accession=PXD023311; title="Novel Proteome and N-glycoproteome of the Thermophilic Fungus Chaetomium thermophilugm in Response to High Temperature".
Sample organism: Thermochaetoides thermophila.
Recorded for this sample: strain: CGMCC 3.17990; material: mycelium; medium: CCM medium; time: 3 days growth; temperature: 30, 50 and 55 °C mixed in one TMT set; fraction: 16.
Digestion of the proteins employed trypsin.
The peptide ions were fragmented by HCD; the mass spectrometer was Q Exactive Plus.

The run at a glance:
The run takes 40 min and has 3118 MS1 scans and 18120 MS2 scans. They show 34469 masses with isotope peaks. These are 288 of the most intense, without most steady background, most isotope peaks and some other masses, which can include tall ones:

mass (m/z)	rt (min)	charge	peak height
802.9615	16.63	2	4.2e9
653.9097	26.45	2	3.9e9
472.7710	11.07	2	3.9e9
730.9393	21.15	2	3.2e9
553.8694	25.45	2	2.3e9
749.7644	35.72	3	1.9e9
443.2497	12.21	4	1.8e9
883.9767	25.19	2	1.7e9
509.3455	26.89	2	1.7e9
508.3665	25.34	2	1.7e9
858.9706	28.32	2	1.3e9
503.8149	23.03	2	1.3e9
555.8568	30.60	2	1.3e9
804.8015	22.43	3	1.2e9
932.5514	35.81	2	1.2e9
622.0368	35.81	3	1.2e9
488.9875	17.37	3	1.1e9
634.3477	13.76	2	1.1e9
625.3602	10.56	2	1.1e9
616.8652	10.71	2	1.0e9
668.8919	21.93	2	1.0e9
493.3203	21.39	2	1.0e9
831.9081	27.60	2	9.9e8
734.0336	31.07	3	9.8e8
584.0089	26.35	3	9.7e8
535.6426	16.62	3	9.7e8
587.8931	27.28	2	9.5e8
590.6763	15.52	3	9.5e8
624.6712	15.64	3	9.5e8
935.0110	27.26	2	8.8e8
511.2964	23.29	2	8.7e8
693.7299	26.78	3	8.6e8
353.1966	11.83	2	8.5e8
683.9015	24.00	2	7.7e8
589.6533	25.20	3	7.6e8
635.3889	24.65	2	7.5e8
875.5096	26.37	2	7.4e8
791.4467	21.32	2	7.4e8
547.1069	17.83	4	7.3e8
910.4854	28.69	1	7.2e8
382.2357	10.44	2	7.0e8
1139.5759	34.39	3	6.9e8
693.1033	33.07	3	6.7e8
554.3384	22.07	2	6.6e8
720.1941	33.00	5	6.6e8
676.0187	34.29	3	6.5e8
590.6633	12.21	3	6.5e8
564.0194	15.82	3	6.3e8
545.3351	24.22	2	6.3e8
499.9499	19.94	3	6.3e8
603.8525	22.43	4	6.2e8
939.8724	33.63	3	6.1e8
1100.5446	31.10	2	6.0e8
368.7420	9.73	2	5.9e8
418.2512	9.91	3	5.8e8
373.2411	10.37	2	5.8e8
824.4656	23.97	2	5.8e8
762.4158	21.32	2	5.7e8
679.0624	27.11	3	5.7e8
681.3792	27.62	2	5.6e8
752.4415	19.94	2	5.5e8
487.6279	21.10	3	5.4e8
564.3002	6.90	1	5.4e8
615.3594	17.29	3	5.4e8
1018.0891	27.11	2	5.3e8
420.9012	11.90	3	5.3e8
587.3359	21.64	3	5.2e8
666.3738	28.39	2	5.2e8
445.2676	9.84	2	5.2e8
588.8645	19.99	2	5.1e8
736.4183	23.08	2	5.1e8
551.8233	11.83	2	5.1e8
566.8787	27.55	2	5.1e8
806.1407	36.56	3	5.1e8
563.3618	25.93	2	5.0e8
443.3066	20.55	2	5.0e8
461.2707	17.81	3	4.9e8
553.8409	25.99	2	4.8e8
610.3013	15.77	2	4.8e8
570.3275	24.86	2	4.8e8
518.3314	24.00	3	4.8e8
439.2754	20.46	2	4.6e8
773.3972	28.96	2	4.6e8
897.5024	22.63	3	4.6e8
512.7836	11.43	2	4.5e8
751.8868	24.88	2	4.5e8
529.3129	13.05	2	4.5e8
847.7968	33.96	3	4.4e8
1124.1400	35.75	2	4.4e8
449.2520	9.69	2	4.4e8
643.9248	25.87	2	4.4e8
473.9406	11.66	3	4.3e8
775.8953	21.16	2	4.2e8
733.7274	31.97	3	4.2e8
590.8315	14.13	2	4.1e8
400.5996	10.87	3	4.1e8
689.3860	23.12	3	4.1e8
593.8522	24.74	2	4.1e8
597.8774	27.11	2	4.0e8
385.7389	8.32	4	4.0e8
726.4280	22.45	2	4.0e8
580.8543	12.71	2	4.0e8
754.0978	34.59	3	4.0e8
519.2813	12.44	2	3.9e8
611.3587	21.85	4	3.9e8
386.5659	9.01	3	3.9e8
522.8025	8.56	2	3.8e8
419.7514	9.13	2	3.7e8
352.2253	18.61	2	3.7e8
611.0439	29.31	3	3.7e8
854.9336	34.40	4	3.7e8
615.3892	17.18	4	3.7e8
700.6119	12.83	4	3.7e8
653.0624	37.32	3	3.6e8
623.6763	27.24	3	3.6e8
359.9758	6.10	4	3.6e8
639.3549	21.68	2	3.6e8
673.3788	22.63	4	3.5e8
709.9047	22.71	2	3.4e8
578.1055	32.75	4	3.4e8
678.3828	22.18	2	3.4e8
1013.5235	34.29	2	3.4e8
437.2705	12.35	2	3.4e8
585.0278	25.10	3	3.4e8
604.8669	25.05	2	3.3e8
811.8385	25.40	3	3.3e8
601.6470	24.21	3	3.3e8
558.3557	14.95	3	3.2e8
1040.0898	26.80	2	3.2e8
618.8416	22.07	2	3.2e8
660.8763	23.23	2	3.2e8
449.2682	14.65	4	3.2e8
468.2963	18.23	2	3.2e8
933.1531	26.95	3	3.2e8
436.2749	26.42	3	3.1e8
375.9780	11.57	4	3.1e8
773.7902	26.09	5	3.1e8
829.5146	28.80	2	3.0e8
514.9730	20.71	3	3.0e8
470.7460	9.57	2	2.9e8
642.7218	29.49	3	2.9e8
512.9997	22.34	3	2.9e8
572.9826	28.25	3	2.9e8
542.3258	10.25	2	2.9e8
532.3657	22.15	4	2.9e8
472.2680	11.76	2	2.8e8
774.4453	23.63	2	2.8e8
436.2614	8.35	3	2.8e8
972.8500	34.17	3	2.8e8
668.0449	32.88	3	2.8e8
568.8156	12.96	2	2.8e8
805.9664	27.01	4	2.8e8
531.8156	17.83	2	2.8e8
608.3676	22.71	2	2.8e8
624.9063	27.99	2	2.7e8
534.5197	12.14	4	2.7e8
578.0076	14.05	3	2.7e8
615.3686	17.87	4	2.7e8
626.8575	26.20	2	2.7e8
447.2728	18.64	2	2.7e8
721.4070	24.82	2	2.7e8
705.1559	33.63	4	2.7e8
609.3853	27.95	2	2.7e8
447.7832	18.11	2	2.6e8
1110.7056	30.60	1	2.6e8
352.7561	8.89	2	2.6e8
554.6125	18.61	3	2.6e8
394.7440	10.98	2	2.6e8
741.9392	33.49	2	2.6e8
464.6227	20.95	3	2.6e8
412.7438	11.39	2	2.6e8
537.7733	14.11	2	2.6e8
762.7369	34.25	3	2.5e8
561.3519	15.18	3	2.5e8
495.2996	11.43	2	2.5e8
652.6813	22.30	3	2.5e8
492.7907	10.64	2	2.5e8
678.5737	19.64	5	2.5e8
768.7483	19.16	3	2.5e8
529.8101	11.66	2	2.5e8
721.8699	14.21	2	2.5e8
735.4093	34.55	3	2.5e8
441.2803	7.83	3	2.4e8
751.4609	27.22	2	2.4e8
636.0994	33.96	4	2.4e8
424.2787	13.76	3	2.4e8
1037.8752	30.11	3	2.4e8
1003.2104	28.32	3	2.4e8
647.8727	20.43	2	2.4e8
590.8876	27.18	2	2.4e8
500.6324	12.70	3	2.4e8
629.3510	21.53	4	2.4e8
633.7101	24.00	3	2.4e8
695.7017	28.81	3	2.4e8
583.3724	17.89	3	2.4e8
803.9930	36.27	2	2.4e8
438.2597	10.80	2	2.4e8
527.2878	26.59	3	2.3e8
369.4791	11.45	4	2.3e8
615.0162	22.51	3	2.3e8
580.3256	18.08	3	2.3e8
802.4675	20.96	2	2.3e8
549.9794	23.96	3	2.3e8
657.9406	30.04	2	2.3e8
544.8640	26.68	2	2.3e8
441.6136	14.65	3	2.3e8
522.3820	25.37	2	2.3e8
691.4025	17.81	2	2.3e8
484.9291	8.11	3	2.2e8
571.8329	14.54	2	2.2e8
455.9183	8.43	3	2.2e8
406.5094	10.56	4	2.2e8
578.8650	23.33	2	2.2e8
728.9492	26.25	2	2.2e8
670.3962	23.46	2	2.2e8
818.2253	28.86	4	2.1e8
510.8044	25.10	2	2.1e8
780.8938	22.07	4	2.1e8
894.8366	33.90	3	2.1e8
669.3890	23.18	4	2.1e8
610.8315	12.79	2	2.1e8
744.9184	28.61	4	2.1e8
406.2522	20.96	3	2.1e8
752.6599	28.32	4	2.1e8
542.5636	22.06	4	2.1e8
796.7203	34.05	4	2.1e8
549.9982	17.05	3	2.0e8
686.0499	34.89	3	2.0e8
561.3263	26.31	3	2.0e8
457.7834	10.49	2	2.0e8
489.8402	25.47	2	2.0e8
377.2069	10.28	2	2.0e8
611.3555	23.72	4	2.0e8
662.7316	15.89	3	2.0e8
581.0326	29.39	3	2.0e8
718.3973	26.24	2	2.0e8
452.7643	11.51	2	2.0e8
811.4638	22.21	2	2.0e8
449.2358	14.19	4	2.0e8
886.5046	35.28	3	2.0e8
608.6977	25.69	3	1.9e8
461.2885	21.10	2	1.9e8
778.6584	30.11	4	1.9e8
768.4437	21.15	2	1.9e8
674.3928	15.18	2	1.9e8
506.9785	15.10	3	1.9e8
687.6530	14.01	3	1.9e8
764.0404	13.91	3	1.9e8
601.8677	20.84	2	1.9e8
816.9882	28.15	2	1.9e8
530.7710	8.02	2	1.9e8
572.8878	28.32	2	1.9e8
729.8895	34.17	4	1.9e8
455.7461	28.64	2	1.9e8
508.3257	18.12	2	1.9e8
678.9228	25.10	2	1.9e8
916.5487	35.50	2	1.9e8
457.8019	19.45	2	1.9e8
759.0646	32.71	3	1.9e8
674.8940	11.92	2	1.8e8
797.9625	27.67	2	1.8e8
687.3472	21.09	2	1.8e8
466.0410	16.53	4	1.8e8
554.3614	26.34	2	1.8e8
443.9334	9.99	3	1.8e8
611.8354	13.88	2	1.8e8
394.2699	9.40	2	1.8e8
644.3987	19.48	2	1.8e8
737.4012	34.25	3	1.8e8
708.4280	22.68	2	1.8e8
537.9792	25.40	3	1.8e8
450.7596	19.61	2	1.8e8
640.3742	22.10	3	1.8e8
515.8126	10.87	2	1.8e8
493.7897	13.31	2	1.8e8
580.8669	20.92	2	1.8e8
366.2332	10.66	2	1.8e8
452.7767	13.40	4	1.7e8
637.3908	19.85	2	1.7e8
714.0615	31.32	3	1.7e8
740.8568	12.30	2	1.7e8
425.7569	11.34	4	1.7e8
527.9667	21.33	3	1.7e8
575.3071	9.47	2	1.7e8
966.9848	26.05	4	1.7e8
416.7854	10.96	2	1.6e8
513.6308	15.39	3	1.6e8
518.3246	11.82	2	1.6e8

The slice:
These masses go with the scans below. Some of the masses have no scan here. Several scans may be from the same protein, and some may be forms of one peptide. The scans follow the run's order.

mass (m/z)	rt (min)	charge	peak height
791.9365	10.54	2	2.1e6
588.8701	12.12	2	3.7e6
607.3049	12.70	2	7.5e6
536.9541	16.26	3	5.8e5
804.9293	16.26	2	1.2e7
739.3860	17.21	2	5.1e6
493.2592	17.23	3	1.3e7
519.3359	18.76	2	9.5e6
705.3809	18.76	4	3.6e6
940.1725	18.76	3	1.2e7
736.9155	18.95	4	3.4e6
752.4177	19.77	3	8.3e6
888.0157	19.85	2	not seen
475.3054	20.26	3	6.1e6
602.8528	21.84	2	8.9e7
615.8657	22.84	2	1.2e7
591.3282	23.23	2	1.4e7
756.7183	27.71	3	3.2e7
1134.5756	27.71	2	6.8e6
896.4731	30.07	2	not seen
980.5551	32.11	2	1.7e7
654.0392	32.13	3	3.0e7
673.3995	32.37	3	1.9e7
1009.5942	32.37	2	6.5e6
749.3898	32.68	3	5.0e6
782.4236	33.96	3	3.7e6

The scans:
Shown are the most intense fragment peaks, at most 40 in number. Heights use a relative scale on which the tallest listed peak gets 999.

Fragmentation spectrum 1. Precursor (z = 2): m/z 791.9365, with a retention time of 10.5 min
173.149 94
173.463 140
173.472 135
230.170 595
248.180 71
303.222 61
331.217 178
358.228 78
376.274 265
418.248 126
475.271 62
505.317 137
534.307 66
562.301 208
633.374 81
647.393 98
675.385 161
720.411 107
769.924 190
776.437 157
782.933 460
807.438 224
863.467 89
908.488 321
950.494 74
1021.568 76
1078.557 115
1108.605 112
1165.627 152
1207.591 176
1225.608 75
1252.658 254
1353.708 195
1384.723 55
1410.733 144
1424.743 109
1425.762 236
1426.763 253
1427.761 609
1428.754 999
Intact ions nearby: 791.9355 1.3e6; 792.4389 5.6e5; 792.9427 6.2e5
ID: (tmt)-TSGSITSSQEK(tmt)
Conf.: confident, 99%
From: non-specific serine/threonine protein kinase (CTHT_0073340, G0SHT9, Chaetomium thermophilum)
Fragment ions: {"whole tag": 230.170, "p-H2O^2+": 782.933, "y6": 908.488, "y1": 376.274, "y10": 1252.658, "y5": 807.438, "b4": 562.301, "b1": 331.217, "b10": 1207.591, "b5": 675.385, "b6": 776.437, "y9": 1165.627, "y2": 505.317, "b2": 418.248, "b9": 1078.557, "y8": 1108.605, "y4": 720.411, "a5": 647.393, "b7": 863.467, "y3": 633.374, "y7": 1021.568, "b8": 950.494, "a4": 534.307, "b3": 475.271, "a1": 303.222}

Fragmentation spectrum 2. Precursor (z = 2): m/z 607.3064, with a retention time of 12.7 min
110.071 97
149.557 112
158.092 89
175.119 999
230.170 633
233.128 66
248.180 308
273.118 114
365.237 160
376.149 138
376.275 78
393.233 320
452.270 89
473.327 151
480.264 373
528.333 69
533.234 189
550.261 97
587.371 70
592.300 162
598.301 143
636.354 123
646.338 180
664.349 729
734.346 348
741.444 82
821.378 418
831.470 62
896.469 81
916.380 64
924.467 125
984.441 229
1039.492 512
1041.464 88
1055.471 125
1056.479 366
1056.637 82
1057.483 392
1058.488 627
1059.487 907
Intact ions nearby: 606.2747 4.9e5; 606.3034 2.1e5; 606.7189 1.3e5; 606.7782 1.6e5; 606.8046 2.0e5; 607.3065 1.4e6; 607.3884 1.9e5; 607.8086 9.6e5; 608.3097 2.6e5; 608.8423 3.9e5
ID: (tmt)-YSPSPYDR
Conf.: confident, 99%
From: non-specific serine/threonine protein kinase (CTHT_0073340, G0SHT9, Chaetomium thermophilum)
Fragment ions: {"y1": 175.119, "b4": 664.349, "whole tag": 230.170, "b7": 1039.492, "y7": 821.378, "b2": 480.264, "y6": 734.346, "b1": 393.233, "y4-NH3": 533.234, "b4-H2O": 646.338, "a1": 365.237, "p-H2O^2+": 598.301, "int. PYD": 376.149, "b6": 924.467, "a4": 636.354, "y2-NH3": 273.118, "y4": 550.261, "y1-NH3": 158.092, "a2": 452.270, "a6": 896.469}

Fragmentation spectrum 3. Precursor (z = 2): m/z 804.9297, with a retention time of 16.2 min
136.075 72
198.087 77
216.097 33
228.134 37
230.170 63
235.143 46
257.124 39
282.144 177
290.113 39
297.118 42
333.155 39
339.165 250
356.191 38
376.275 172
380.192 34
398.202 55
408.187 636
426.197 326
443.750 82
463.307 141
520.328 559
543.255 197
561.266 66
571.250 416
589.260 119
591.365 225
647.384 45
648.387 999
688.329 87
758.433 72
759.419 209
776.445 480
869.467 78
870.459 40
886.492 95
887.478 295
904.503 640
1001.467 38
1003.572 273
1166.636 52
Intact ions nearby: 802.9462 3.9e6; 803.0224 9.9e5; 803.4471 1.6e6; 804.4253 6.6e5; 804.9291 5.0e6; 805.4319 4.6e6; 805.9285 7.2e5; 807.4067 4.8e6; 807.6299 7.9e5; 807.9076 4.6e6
ID: QVAGSYVQQGAGSK(tmt)
Conf.: confident, 99%
From: Rab GDP dissociation inhibitor (CTHT_0029670, G0S8F2, Chaetomium thermophilum)
Fragment ions: {"y5": 648.387, "y7": 904.503, "y3": 520.328, "y6": 776.445, "b5-NH3": 426.197, "y7-NH3": 887.478, "y8": 1003.572, "b4-NH3": 339.165, "y4": 591.365, "y6-NH3": 759.419, "b3-NH3": 282.144, "y1": 376.275, "y2": 463.307, "b6-NH3": 589.260, "y7-H2O": 886.492, "b7-NH3": 688.329, "y7-H2O^2+": 443.750, "int. AGS-H2O": 198.087, "Imm-Y": 136.075, "y6-H2O": 758.433, "whole tag": 230.170, "y9": 1166.636, "int. QQ": 257.124, "b10-NH3": 1001.467, "b4": 356.191, "b2": 228.134, "int. AGS": 216.097}

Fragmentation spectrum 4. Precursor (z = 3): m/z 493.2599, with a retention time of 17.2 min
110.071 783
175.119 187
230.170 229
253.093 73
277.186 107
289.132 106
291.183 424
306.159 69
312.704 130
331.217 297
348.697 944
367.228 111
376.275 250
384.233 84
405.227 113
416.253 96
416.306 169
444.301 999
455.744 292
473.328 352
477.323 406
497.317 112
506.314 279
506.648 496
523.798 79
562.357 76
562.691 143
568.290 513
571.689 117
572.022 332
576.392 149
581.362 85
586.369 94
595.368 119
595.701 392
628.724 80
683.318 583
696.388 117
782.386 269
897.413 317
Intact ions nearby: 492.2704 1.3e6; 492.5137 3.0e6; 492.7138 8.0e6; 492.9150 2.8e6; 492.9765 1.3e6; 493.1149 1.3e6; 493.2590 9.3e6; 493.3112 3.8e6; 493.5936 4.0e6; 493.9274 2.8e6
ID: (tmt)-TIHDVDYVMR
Conf.: confident, 99%
From: Carbamoyl phosphate synthase arginine-specific large chain, mitochondrial (CTHT_0009410, G0S0B3, Chaetomium thermophilum)
Fragment ions: {"b2": 444.301, "b4^2+": 348.697, "Imm-H": 110.071, "y5": 683.318, "y4": 568.290, "b3^2+": 291.183, "y7": 897.413, "b1": 331.217, "b6^2+": 455.744, "y6": 782.386, "whole tag": 230.170, "y1": 175.119, "a2": 416.306, "b4": 696.388, "y3": 405.227, "y2-NH3": 289.132, "b3": 581.362, "int. HD": 253.093, "y2": 306.159}

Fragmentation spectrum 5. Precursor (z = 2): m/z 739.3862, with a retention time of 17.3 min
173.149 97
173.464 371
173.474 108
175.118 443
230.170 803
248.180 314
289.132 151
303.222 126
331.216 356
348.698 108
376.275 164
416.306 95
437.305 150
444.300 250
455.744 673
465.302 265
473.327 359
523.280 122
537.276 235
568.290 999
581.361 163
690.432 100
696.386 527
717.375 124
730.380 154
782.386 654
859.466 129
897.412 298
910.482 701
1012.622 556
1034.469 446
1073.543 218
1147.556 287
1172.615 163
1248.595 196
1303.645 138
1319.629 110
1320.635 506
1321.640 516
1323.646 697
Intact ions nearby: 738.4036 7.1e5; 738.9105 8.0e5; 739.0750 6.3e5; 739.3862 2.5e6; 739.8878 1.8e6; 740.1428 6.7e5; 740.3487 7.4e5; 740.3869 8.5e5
The same neutral mass as scan 4, at another charge and at about the same time. Recurring here: that scan's b2, b3, b4, b6^2+, y1, y4, y6 and y7.
ID: (tmt)-TIHDVDYVMR
Conf.: confident, 99%
From: Carbamoyl phosphate synthase arginine-specific large chain, mitochondrial (CTHT_0009410, G0S0B3, Chaetomium thermophilum)
Fragment ions: {"y4": 568.290, "whole tag": 230.170, "b6": 910.482, "b6^2+": 455.744, "y6": 782.386, "b4": 696.386, "y8": 1034.469, "y1": 175.118, "b1": 331.216, "y7": 897.412, "y9": 1147.556, "b2": 444.300, "b7^2+": 537.276, "b7": 1073.543, "b3": 581.361, "b8": 1172.615, "p-H2O^2+": 730.380, "y2-NH3": 289.132, "b9": 1303.645, "a1": 303.222, "a2": 416.306}

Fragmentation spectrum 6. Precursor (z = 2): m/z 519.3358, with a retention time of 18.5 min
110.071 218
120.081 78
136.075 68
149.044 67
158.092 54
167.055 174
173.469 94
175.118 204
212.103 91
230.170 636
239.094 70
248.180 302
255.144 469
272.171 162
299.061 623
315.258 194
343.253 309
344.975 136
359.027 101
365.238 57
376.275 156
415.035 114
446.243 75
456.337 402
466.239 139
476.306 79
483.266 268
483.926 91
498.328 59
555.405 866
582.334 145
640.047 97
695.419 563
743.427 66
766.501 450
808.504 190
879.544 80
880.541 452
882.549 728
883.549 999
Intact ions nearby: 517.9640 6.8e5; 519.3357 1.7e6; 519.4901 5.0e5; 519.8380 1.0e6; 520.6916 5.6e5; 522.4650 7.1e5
ID: (tmt)-ILVPNPR
Conf.: confident, 99%
From: non-specific serine/threonine protein kinase (CTHT_0073340, G0SHT9, Chaetomium thermophilum)
Fragment ions: {"b3": 555.405, "whole tag": 230.170, "y6": 695.419, "y2-NH3": 255.144, "b5": 766.501, "b2": 456.337, "b1": 343.253, "y4": 483.266, "y1": 175.118, "a1": 315.258, "y2": 272.171, "y5": 582.334, "y4-NH3": 466.239, "int. PN": 212.103, "y1-NH3": 158.092}

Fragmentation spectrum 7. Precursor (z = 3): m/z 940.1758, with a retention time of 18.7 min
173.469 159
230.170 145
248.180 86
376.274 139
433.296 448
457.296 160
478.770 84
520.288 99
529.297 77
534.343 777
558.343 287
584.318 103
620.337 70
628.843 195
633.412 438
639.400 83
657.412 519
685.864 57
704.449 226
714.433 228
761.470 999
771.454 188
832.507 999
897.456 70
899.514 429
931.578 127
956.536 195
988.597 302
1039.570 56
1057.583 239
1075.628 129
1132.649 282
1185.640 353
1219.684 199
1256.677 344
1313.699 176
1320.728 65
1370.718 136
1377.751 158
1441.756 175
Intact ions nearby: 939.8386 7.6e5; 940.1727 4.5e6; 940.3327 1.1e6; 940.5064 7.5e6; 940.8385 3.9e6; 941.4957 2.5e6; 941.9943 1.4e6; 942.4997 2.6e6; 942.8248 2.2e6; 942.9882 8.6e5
ID: (tmt)-NITVGGQGTQAGGAGTSGSGVAGAVTGK(tmt)
Conf.: confident, 99%
From: Transcription initiation factor TFIID subunit-like protein (CTHT_0068280, G0SH10, Chaetomium thermophilum)
Fragment ions: {"y6": 761.470, "y7": 832.507, "y3": 534.343, "b4": 657.412, "y2": 433.296, "y4": 633.412, "b7": 899.514, "b10": 1185.640, "b11": 1256.677, "y9": 988.597, "b3": 558.343, "y11": 1132.649, "b9": 1057.583, "b5": 714.433, "y5": 704.449, "y12": 1219.684, "b8": 956.536, "b6": 771.454, "b12": 1313.699, "b14": 1441.756, "b2": 457.296, "y14": 1377.751, "whole tag": 230.170, "y1": 376.274, "b13": 1370.718, "y10": 1075.628, "y8": 931.578, "b4-H2O": 639.400, "y13": 1320.728, "b9-H2O": 1039.570}

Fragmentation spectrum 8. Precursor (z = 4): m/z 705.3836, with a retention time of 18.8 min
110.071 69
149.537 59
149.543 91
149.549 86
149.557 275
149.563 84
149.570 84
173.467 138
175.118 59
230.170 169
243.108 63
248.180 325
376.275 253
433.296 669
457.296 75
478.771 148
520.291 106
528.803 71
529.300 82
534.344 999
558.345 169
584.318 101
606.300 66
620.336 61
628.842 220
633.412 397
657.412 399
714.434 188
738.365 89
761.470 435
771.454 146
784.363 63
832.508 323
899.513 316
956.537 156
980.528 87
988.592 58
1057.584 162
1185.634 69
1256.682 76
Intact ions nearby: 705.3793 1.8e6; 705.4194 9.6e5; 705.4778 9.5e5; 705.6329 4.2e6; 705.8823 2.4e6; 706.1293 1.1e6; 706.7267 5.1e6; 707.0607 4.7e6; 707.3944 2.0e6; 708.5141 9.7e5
Same neutral mass as scan 7, in a different charge state and at about the same time. Recurring here: scan 7's b11, y1, y2, y3, y4, y6, y7 and y9.
ID: (tmt)-NITVGGQGTQAGGAGTSGSGVAGAVTGK(tmt)
Conf.: confident, 99%
From: Transcription initiation factor TFIID subunit-like protein (CTHT_0068280, G0SH10, Chaetomium thermophilum)
Fragment ions: {"y3": 534.344, "y2": 433.296, "y6": 761.470, "b4": 657.412, "y4": 633.412, "y7": 832.508, "b7": 899.513, "y1": 376.275, "b5": 714.434, "b3": 558.345, "whole tag": 230.170, "b9": 1057.584, "b8": 956.537, "b6": 771.454, "b11": 1256.682, "b2": 457.296, "b10": 1185.634, "int. GGQ": 243.108, "y9": 988.592}

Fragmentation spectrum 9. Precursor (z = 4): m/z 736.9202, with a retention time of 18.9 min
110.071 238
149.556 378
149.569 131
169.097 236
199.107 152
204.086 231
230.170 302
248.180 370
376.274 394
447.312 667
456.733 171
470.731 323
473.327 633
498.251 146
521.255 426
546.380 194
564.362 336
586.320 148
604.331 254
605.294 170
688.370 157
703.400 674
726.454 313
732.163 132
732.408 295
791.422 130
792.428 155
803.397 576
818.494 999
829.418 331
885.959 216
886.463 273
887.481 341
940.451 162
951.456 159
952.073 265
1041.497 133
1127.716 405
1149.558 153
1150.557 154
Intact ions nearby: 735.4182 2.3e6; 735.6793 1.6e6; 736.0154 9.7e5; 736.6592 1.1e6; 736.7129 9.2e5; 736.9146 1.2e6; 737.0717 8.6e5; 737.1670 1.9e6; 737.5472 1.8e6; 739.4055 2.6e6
ID: (tmt)-TLEDDHTPAVPSPLNPEAK(tmt)PK(tmt) at M+1
Conf.: probable, 90%
From: B30.2/SPRY domain-containing protein (CTHT_0038150, G0S8A7, Chaetomium thermophilum)
Fragment ions: {"y11^2+": 818.494, "y2": 473.327, "b5": 803.397, "b7^2+": 521.255, "y6": 1127.716, "y1": 376.274, "y6^2+": 564.362, "b6^2+": 470.731, "y9^2+": 726.454, "whole tag": 230.170, "p-NH3^4+": 732.408, "y14^2+": 952.073, "Imm-H": 110.071, "int. PA": 169.097, "b9^2+": 605.294, "b6": 940.451, "b4": 688.370, "int. TP": 199.107, "b7": 1041.497, "p-H2O^4+": 732.163}

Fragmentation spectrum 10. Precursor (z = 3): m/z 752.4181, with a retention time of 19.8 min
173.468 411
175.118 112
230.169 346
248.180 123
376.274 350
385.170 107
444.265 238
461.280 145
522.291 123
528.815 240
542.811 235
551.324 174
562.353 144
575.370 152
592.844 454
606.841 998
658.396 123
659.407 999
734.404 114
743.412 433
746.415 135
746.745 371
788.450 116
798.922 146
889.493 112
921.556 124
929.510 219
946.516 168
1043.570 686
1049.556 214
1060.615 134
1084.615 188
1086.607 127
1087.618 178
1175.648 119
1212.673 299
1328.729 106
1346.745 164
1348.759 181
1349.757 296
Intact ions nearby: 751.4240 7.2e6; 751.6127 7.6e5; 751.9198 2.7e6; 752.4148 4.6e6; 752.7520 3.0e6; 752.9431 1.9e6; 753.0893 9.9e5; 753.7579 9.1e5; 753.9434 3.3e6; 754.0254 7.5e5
ID: (tmt)-K(tmt)YGNYQPGTEPWK(tmt)
Conf.: confident, 99%
From: Rab GDP dissociation inhibitor (CTHT_0029670, G0S8F2, Chaetomium thermophilum)
Fragment ions: {"y3": 659.407, "b6^2+": 606.841, "y7": 1043.570, "p-NH3^3+": 746.745, "y1": 376.274, "whole tag": 230.169, "b6": 1212.673, "b5^2+": 542.811, "b5": 1084.615, "y6": 946.516, "b10^2+": 798.922, "b4^2+": 461.280, "y2": 562.353, "p-H2O^3+": 746.415, "b4": 921.556, "y7^2+": 522.291, "y4": 788.450, "b9^2+": 734.404, "y5": 889.493, "int. PGTE": 385.170}
Likely also present: (tmt)-VDLTGVDQAK(tmt) (2+), giving b2 444.265, y3 575.370, b4 658.396, b7 929.510, y8 1060.615, y9 1175.648

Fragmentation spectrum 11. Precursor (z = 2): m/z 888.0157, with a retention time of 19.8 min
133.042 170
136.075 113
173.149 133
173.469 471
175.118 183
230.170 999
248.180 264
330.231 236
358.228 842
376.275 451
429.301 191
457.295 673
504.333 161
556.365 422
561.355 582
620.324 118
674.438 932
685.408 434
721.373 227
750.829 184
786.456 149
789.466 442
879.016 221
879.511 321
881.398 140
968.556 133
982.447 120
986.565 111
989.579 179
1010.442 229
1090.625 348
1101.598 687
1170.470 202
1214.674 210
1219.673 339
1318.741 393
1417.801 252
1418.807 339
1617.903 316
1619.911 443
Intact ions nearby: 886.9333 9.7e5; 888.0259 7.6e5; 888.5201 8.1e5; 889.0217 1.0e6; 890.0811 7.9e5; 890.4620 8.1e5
ID: (tmt)-QVVETTVDIGQK(tmt)
Conf.: confident, 99%
From: TOG domain-containing protein (CTHT_0003510, G0RZM7, Chaetomium thermophilum)
Fragment ions: {"whole tag": 230.170, "y4": 674.438, "b1": 358.228, "b8": 1101.598, "b2": 457.295, "y3": 561.355, "y1": 376.275, "y5": 789.466, "b4": 685.408, "b3": 556.365, "y10": 1318.741, "y8": 1090.625, "y11 M+1": 1418.807, "y9": 1219.673, "p-NH3^2+": 879.511, "y11": 1417.801, "a1": 330.231, "p-H2O^2+": 879.016, "b9": 1214.674, "a2": 429.301, "y7": 989.579, "y2": 504.333, "b5": 786.456, "b7-H2O": 968.556, "b7": 986.565}

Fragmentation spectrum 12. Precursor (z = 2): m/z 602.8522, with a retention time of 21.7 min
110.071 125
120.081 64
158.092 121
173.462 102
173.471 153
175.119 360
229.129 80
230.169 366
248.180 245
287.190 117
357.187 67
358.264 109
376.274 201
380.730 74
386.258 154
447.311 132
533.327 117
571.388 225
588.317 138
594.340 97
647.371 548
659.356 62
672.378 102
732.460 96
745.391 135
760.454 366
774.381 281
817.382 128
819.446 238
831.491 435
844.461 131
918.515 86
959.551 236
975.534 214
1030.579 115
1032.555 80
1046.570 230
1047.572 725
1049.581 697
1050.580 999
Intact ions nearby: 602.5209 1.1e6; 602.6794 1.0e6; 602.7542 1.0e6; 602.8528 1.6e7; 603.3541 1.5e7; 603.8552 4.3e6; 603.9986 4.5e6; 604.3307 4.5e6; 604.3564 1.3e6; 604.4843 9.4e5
ID: (tmt)-GVFNLAQAR
Conf.: confident, 99%
From: Carbamoyl phosphate synthase arginine-specific large chain, mitochondrial (CTHT_0009410, G0S0B3, Chaetomium thermophilum)
Fragment ions: {"b4": 647.371, "b6": 831.491, "b5": 760.454, "whole tag": 230.169, "y1": 175.119, "y7": 819.446, "b7": 959.551, "b2": 386.258, "y1-NH3": 158.092, "b1": 287.190, "b3": 533.327, "b8": 1030.579, "a2": 358.264, "y6": 672.378, "p-NH3^2+": 594.340, "a5": 732.460, "y8": 918.515, "y2-NH3": 229.129, "y3-NH3": 357.187, "Imm-F": 120.081}

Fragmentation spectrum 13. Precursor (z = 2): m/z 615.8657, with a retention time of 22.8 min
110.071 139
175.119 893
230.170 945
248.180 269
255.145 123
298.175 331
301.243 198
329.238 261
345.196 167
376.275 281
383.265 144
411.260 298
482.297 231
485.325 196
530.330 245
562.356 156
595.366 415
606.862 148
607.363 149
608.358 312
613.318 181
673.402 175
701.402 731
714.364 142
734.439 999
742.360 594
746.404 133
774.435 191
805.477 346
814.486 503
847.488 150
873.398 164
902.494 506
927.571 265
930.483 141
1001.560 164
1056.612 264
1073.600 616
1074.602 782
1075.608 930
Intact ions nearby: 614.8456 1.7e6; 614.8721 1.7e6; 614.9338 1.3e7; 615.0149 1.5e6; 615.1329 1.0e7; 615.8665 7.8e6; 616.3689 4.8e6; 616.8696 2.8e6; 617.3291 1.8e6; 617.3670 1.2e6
ID: (tmt)-VGVSEILER
Conf.: confident, 99%
From: TOG domain-containing protein (CTHT_0003510, G0RZM7, Chaetomium thermophilum)
Fragment ions: {"whole tag": 230.170, "y1": 175.119, "b5": 701.402, "y8": 902.494, "b6": 814.486, "b7": 927.571, "b8": 1056.612, "b1": 329.238, "y4": 530.330, "a1": 301.243, "b3": 485.325, "p-H2O^2+ M+1": 607.363, "p-H2O^2+": 606.862, "y6": 746.404}

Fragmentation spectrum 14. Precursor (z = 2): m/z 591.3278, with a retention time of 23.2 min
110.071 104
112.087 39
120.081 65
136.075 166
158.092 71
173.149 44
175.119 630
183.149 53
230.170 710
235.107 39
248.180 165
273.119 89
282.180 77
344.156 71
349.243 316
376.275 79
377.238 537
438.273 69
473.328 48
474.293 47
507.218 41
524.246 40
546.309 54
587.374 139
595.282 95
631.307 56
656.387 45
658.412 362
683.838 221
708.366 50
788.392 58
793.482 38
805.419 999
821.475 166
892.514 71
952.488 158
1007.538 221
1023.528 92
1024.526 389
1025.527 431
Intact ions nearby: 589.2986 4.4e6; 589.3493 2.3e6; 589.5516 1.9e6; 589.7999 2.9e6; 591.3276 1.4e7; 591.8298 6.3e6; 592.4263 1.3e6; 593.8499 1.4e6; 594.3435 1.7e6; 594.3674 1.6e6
ID: (tmt)-FPIAYADR
Conf.: confident, 99%
From: Uncharacterized protein (CTHT_0020530, G0S3C6, Chaetomium thermophilum)
Fragment ions: {"y7": 805.419, "whole tag": 230.170, "y1": 175.119, "b1": 377.238, "b4": 658.412, "a1": 349.243, "b7": 1007.538, "b5": 821.475, "Imm-Y": 136.075, "b3": 587.374, "y5": 595.282, "y2-NH3": 273.119, "int. PIA": 282.180, "y3-NH3": 344.156, "b6": 892.514, "y1-NH3": 158.092, "Imm-F": 120.081, "y7-NH3": 788.392, "int. PIAYAD": 631.307, "y6": 708.366, "b2": 474.293, "y4-NH3": 507.218, "y4": 524.246, "Imm-R-NH3": 112.087, "int. AY": 235.107, "a5": 793.482}

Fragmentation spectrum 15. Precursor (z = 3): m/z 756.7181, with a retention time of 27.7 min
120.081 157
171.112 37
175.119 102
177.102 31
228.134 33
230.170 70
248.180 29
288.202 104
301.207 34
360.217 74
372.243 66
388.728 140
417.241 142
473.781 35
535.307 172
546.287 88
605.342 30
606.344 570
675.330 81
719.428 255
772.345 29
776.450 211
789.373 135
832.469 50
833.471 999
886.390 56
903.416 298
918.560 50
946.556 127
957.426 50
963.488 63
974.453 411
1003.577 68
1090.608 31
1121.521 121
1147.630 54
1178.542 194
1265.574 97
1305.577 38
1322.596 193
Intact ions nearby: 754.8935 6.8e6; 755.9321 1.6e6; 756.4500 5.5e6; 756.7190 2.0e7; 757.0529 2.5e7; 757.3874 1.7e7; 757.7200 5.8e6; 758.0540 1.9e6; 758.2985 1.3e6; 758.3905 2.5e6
ID: (tmt)-AAYALGGLGSGFANNEEELR
Conf.: confident, 99%
From: Carbamoyl phosphate synthase arginine-specific large chain, mitochondrial (CTHT_0009410, G0S0B3, Chaetomium thermophilum)
Fragment ions: {"b7": 833.471, "b4": 606.344, "y8": 974.453, "y7": 903.416, "b5": 719.428, "b6": 776.450, "y10": 1178.542, "y12": 1322.596, "b3": 535.307, "Imm-F": 120.081, "y3": 417.241, "y6": 789.373, "b8": 946.556, "y9": 1121.521, "y2": 288.202, "y1": 175.119, "y11": 1265.574, "y4": 546.287, "y5": 675.330, "whole tag": 230.170, "b9": 1003.577, "b2": 372.243, "y7-NH3": 886.390, "b11": 1147.630, "y8-NH3": 957.426, "a8": 918.560, "y12-NH3": 1305.577, "int. LG": 171.112, "b1": 301.207, "int. LGG": 228.134, "b10": 1090.608, "y6-NH3": 772.345}

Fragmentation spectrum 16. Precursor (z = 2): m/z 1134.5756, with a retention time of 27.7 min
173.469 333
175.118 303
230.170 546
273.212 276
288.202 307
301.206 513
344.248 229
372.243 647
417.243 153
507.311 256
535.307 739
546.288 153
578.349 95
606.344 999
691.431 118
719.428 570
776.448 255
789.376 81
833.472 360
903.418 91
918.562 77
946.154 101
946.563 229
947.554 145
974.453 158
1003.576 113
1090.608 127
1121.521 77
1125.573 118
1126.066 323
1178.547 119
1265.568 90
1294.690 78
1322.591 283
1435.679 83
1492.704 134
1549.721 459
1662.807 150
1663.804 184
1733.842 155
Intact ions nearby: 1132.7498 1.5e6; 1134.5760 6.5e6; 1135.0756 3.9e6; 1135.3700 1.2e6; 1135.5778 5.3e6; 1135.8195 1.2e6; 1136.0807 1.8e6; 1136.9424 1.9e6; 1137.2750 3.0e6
The same neutral mass as scan 15, at another charge and at about the same time. The peaks in common include that scan's y4, y6, y7, y8, y9, y10, y11 and y12.
ID: (tmt)-AAYALGGLGSGFANNEEELR
Conf.: confident, 99%
From: Carbamoyl phosphate synthase arginine-specific large chain, mitochondrial (CTHT_0009410, G0S0B3, Chaetomium thermophilum)
Fragment ions: {"b4": 606.344, "b3": 535.307, "b2": 372.243, "b5": 719.428, "whole tag": 230.170, "b1": 301.206, "y15": 1549.721, "b7": 833.472, "p-NH3^2+": 1126.066, "y2": 288.202, "y1": 175.118, "y12": 1322.591, "a1": 273.212, "a3": 507.311, "b6": 776.448, "a2": 344.248, "b8": 946.563, "y16 M+1": 1663.804, "y8": 974.453, "y17": 1733.842, "y3": 417.243, "y4": 546.288, "y16": 1662.807, "y14": 1492.704, "b10": 1090.608, "y10": 1178.547, "a5": 691.431, "p-H2O^2+": 1125.573, "b9": 1003.576, "a4": 578.349, "y7": 903.418, "y11": 1265.568, "y13": 1435.679, "y6": 789.376, "b12": 1294.690, "y9": 1121.521, "a8": 918.562}

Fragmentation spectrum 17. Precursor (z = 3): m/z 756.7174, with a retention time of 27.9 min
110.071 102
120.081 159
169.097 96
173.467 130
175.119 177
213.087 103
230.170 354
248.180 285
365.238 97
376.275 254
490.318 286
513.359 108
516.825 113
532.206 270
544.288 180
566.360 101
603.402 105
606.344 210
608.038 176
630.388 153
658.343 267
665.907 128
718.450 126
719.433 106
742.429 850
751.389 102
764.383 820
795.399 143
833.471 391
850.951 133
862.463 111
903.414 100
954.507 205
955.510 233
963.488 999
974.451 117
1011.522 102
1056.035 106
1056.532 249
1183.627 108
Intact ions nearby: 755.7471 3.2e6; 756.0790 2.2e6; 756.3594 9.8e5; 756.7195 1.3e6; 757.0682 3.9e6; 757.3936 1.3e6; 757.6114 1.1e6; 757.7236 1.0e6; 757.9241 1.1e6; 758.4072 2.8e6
The same precursor as scan 15 and at about the same time. Recurring here: scan 15's b4, b5, b7, y1, y7 and y8.
ID: (tmt)-AAYALGGLGSGFANNEEELR
Conf.: probable, 90%
From: Carbamoyl phosphate synthase arginine-specific large chain, mitochondrial (CTHT_0009410, G0S0B3, Chaetomium thermophilum)
Fragment ions: {"b7": 833.471, "whole tag": 230.170, "b4": 606.344, "y1": 175.119, "Imm-F": 120.081, "y8": 974.451, "b5": 719.433, "y7": 903.414}

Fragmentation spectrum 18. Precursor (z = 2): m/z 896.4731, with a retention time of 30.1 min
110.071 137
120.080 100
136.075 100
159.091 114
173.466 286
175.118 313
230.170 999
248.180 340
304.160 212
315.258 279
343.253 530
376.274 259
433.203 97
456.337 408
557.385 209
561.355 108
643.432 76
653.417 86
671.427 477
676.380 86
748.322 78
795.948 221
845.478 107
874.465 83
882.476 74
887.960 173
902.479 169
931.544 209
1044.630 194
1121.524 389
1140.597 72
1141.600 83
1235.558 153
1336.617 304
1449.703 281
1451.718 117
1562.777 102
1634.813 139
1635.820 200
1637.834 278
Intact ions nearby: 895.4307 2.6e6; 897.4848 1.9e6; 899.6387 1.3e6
ID: (tmt)-LITNPYIWEEER
Conf.: confident, 99%
From: Ribosome biogenesis protein ENP2 (ENP2, G0S902, Chaetomium thermophilum)
Fragment ions: {"whole tag": 230.170, "b1": 343.253, "b4": 671.427, "b2": 456.337, "y8": 1121.524, "y1": 175.118, "y10": 1336.617, "y11": 1449.703, "a1": 315.258, "y2": 304.160, "b3": 557.385, "b6": 931.544, "b7": 1044.630, "p-NH3^2+": 887.960, "y9": 1235.558, "Imm-W": 159.091, "Imm-Y": 136.075, "y3": 433.203, "b4-H2O": 653.417, "y5": 748.322, "a4": 643.432}

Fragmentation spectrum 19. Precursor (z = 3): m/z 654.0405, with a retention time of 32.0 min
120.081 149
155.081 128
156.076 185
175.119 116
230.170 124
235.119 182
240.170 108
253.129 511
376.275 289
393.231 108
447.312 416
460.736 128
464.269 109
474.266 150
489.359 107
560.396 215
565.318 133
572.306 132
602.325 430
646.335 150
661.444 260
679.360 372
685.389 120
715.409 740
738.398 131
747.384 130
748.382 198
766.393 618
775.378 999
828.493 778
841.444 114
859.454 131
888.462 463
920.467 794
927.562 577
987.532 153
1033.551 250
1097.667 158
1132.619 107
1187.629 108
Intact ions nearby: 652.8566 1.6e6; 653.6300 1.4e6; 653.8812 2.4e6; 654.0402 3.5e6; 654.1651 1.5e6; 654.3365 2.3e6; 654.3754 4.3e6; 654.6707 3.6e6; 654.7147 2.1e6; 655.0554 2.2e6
ID: (tmt)-YATNSPGIVLLQEVAR
Conf.: confident, 99%
From: aspartyl aminopeptidase (CTHT_0070450, G0SHL4, Chaetomium thermophilum)
Fragment ions: {"b7": 920.467, "y7": 828.493, "y6": 715.409, "b5": 766.393, "y8": 927.562, "y5": 602.325, "b4": 679.360, "b8": 1033.551, "b5-H2O": 748.382, "y10": 1097.667, "y4": 474.266, "b3": 565.318, "a5": 738.398, "int. PG": 155.081, "whole tag": 230.170, "y1": 175.119, "b2": 464.269, "b1": 393.231, "b9": 1132.619}

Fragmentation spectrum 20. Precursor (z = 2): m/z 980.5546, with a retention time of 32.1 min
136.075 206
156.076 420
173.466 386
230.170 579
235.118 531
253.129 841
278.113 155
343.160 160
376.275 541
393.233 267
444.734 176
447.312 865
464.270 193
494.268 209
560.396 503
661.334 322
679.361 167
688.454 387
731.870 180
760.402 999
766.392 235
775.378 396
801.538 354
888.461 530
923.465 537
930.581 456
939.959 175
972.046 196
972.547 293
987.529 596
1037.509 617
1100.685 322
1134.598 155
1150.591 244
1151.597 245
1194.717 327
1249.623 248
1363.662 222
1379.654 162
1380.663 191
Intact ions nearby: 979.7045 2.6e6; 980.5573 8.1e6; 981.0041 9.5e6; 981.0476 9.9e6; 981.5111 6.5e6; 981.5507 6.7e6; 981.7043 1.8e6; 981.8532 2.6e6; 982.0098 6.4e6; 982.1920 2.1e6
Same neutral mass as scan 19, in a different charge state and at about the same time. Recurring here: scan 19's b1, b2, b4 and b5.
ID: (tmt)-YATNSPGIVLLQEVAR
Conf.: probable, 90%
From: aspartyl aminopeptidase (CTHT_0070450, G0SHL4, Chaetomium thermophilum)
Fragment ions: {"whole tag": 230.170, "y11": 1194.717, "p-NH3^2+ M+1": 972.547, "b1": 393.233, "b5": 766.392, "Imm-Y": 136.075, "p-NH3^2+": 972.046, "b2": 464.270, "b4": 679.361}

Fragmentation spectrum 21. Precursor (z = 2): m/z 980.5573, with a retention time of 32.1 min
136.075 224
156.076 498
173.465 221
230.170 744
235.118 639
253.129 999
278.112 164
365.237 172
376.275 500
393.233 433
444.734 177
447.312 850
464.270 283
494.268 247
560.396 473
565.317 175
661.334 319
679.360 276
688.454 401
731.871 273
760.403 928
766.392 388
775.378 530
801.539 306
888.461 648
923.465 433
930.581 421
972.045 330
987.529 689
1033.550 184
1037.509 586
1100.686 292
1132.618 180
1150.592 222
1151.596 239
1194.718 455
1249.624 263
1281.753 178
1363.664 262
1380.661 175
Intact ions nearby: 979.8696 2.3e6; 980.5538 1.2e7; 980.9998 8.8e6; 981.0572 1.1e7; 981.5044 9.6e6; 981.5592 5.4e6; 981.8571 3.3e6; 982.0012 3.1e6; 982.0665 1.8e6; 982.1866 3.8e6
The same neutral mass as scan 19, in a different charge state and at about the same time. Recurring here: that scan's b1, b2, b3, b4, b5, b8 and b9.
ID: (tmt)-YATNSPGIVLLQEVAR
Conf.: probable, 90%
From: aspartyl aminopeptidase (CTHT_0070450, G0SHL4, Chaetomium thermophilum)
Fragment ions: {"whole tag": 230.170, "y11": 1194.718, "b1": 393.233, "b5": 766.392, "p-NH3^2+": 972.045, "b2": 464.270, "b4": 679.360, "Imm-Y": 136.075, "b8": 1033.550, "b9": 1132.618, "y12": 1281.753, "b3": 565.317, "a1": 365.237}

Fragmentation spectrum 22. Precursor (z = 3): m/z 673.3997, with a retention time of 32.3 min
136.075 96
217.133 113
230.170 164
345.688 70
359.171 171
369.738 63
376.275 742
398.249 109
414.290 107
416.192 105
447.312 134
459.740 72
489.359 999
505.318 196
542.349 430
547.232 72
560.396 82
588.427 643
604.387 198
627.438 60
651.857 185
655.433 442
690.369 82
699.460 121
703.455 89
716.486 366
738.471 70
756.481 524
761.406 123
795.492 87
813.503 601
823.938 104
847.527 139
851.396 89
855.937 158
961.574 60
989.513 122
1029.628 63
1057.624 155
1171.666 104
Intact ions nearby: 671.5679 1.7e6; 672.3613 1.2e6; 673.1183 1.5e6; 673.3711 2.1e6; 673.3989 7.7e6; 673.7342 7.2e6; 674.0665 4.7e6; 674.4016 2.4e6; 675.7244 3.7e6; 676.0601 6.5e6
ID: (tmt)-ALQITGPFNMQVIK(tmt)
Conf.: confident, 99%
From: Carbamoyl phosphate synthase arginine-specific large chain, mitochondrial (CTHT_0009410, G0S0B3, Chaetomium thermophilum)
Fragment ions: {"y2": 489.359, "y1": 376.275, "y3": 588.427, "b6": 813.503, "b5": 756.481, "b4": 655.433, "b3": 542.349, "y4": 716.486, "int. PFN": 359.171, "whole tag": 230.170, "b8": 1057.624, "y5": 847.527, "y4-NH3": 699.460, "b2": 414.290, "int. GPFN": 416.192, "b9": 1171.666, "b6-H2O": 795.492, "b5-H2O": 738.471, "a8": 1029.628, "a4": 627.438, "y6": 961.574}

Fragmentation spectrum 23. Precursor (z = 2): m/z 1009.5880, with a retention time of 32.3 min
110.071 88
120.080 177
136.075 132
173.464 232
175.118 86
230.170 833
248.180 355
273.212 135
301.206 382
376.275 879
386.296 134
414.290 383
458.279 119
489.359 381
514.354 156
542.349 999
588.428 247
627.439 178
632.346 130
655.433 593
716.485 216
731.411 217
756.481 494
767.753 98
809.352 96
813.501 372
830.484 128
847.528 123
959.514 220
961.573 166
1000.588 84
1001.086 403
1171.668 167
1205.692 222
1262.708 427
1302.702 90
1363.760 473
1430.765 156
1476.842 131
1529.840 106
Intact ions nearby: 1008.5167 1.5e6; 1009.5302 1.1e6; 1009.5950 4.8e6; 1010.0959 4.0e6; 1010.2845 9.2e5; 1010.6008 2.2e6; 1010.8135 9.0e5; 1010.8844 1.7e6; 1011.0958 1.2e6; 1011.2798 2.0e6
Same neutral mass as scan 22, in a different charge state and at about the same time. The peaks in common include scan 22's b6, b9, y1, y2, y3, y4, y5 and y6.
ID: (tmt)-ALQITGPFNMQVIK(tmt)
Conf.: probable, 90%
From: Carbamoyl phosphate synthase arginine-specific large chain, mitochondrial (CTHT_0009410, G0S0B3, Chaetomium thermophilum)
Fragment ions: {"b3": 542.349, "y1": 376.275, "whole tag": 230.170, "b4": 655.433, "b5": 756.481, "y10": 1363.760, "y9": 1262.708, "p-NH3^2+": 1001.086, "b2": 414.290, "b1": 301.206, "y2": 489.359, "b6": 813.501, "y3": 588.428, "y8": 1205.692, "y4": 716.485, "a4": 627.439, "Imm-F": 120.080, "b9": 1171.668, "y6": 961.573, "a3": 514.354, "b11": 1430.765, "a1": 273.212, "a2": 386.296, "y11": 1476.842, "y5": 847.528, "b12": 1529.840, "b10": 1302.702, "p-H2O^2+": 1000.588}

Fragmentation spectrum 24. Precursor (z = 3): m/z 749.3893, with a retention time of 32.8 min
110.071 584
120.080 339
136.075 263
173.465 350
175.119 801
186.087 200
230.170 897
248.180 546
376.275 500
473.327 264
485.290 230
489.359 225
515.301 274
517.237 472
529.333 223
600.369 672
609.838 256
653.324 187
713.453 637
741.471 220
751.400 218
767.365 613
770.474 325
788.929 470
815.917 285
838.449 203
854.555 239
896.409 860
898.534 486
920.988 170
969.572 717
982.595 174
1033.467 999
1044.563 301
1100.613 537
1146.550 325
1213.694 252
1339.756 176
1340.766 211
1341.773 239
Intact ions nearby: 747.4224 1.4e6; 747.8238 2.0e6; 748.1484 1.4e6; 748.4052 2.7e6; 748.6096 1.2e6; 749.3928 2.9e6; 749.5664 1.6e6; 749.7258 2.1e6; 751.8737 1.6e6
ID: (tmt)-WLAIGQAMLHENYTVDR
Conf.: confident, 99%
From: Carbamoyl phosphate synthase arginine-specific large chain, mitochondrial (CTHT_0009410, G0S0B3, Chaetomium thermophilum)
Fragment ions: {"y8": 1033.467, "whole tag": 230.170, "y7": 896.409, "y1": 175.119, "b7": 969.572, "b3": 600.369, "b4": 713.453, "y6": 767.365, "Imm-H": 110.071, "b8": 1100.613, "b6": 898.534, "y8^2+": 517.237, "b5": 770.474, "y9": 1146.550, "Imm-Y": 136.075, "b9": 1213.694, "b2": 529.333, "int. GQ": 186.087, "y5": 653.324}

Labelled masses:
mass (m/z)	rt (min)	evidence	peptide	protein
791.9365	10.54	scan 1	(tmt)-TSGSITSSQEK(tmt)	non-specific serine/threonine protein kinase (G0SHT9)
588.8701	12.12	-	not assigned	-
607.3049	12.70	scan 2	(tmt)-YSPSPYDR	non-specific serine/threonine protein kinase (G0SHT9)
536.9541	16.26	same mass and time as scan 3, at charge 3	QVAGSYVQQGAGSK(tmt)	Rab GDP dissociation inhibitor (G0S8F2)
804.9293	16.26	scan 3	QVAGSYVQQGAGSK(tmt)	Rab GDP dissociation inhibitor (G0S8F2)
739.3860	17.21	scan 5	(tmt)-TIHDVDYVMR	Carbamoyl phosphate synthase arginine-specific large chain, mitochondrial (G0S0B3)
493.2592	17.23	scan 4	(tmt)-TIHDVDYVMR	Carbamoyl phosphate synthase arginine-specific large chain, mitochondrial (G0S0B3)
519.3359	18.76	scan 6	(tmt)-ILVPNPR	non-specific serine/threonine protein kinase (G0SHT9)
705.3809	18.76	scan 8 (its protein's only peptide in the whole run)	(tmt)-NITVGGQGTQAGGAGTSGSGVAGAVTGK(tmt)	Transcription initiation factor TFIID subunit-like protein (G0SH10) (rests on one peptide)
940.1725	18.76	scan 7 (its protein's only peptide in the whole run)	(tmt)-NITVGGQGTQAGGAGTSGSGVAGAVTGK(tmt)	Transcription initiation factor TFIID subunit-like protein (G0SH10) (rests on one peptide)
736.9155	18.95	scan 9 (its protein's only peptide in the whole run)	(tmt)-TLEDDHTPAVPSPLNPEAK(tmt)PK(tmt) at M+1	B30.2/SPRY domain-containing protein (G0S8A7) (rests on one peptide)
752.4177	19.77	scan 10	(tmt)-K(tmt)YGNYQPGTEPWK(tmt)	Rab GDP dissociation inhibitor (G0S8F2)
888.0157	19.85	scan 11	(tmt)-QVVETTVDIGQK(tmt)	TOG domain-containing protein (G0RZM7)
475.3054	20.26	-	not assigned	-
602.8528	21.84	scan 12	(tmt)-GVFNLAQAR	Carbamoyl phosphate synthase arginine-specific large chain, mitochondrial (G0S0B3)
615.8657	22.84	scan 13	(tmt)-VGVSEILER	TOG domain-containing protein (G0RZM7)
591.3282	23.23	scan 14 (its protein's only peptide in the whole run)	(tmt)-FPIAYADR	Uncharacterized protein (G0S3C6) (rests on one peptide)
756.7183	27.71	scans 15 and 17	(tmt)-AAYALGGLGSGFANNEEELR	Carbamoyl phosphate synthase arginine-specific large chain, mitochondrial (G0S0B3)
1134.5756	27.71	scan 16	(tmt)-AAYALGGLGSGFANNEEELR	Carbamoyl phosphate synthase arginine-specific large chain, mitochondrial (G0S0B3)
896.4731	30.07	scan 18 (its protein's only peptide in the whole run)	(tmt)-LITNPYIWEEER	ENP2 (rests on one peptide)
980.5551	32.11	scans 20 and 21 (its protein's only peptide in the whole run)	(tmt)-YATNSPGIVLLQEVAR	aspartyl aminopeptidase (G0SHL4) (rests on one peptide)
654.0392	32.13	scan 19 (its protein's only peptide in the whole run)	(tmt)-YATNSPGIVLLQEVAR	aspartyl aminopeptidase (G0SHL4) (rests on one peptide)
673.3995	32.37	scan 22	(tmt)-ALQITGPFNMQVIK(tmt)	Carbamoyl phosphate synthase arginine-specific large chain, mitochondrial (G0S0B3)
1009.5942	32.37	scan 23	(tmt)-ALQITGPFNMQVIK(tmt)	Carbamoyl phosphate synthase arginine-specific large chain, mitochondrial (G0S0B3)
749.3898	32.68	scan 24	(tmt)-WLAIGQAMLHENYTVDR	Carbamoyl phosphate synthase arginine-specific large chain, mitochondrial (G0S0B3)
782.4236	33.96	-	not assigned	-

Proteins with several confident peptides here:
- Scans 1, 2 and 6: 3 peptides of non-specific serine/threonine protein kinase (CTHT_0073340, G0SHT9, Chaetomium thermophilum). These scans cover residues 450-456, 841-851 and 922-929 of its 1063 residues.
- Scans 3 and 10: 2 peptides of Rab GDP dissociation inhibitor (CTHT_0029670, G0S8F2, Chaetomium thermophilum). These scans cover residues 58-70 and 110-123 of its 465 residues.
- Scans 4, 5, 12, 15, 16, 17, 22, 23 and 24: 5 peptides of Carbamoyl phosphate synthase arginine-specific large chain, mitochondrial (CTHT_0009410, G0S0B3, Chaetomium thermophilum). These scans cover residues 254-273, 509-525, 1040-1053, 1244-1252 and 1255-1264 of its 1314 residues.
- Scans 11 and 13: 2 peptides of TOG domain-containing protein (CTHT_0003510, G0RZM7, Chaetomium thermophilum). These scans cover residues 735-755 of its 1204 residues.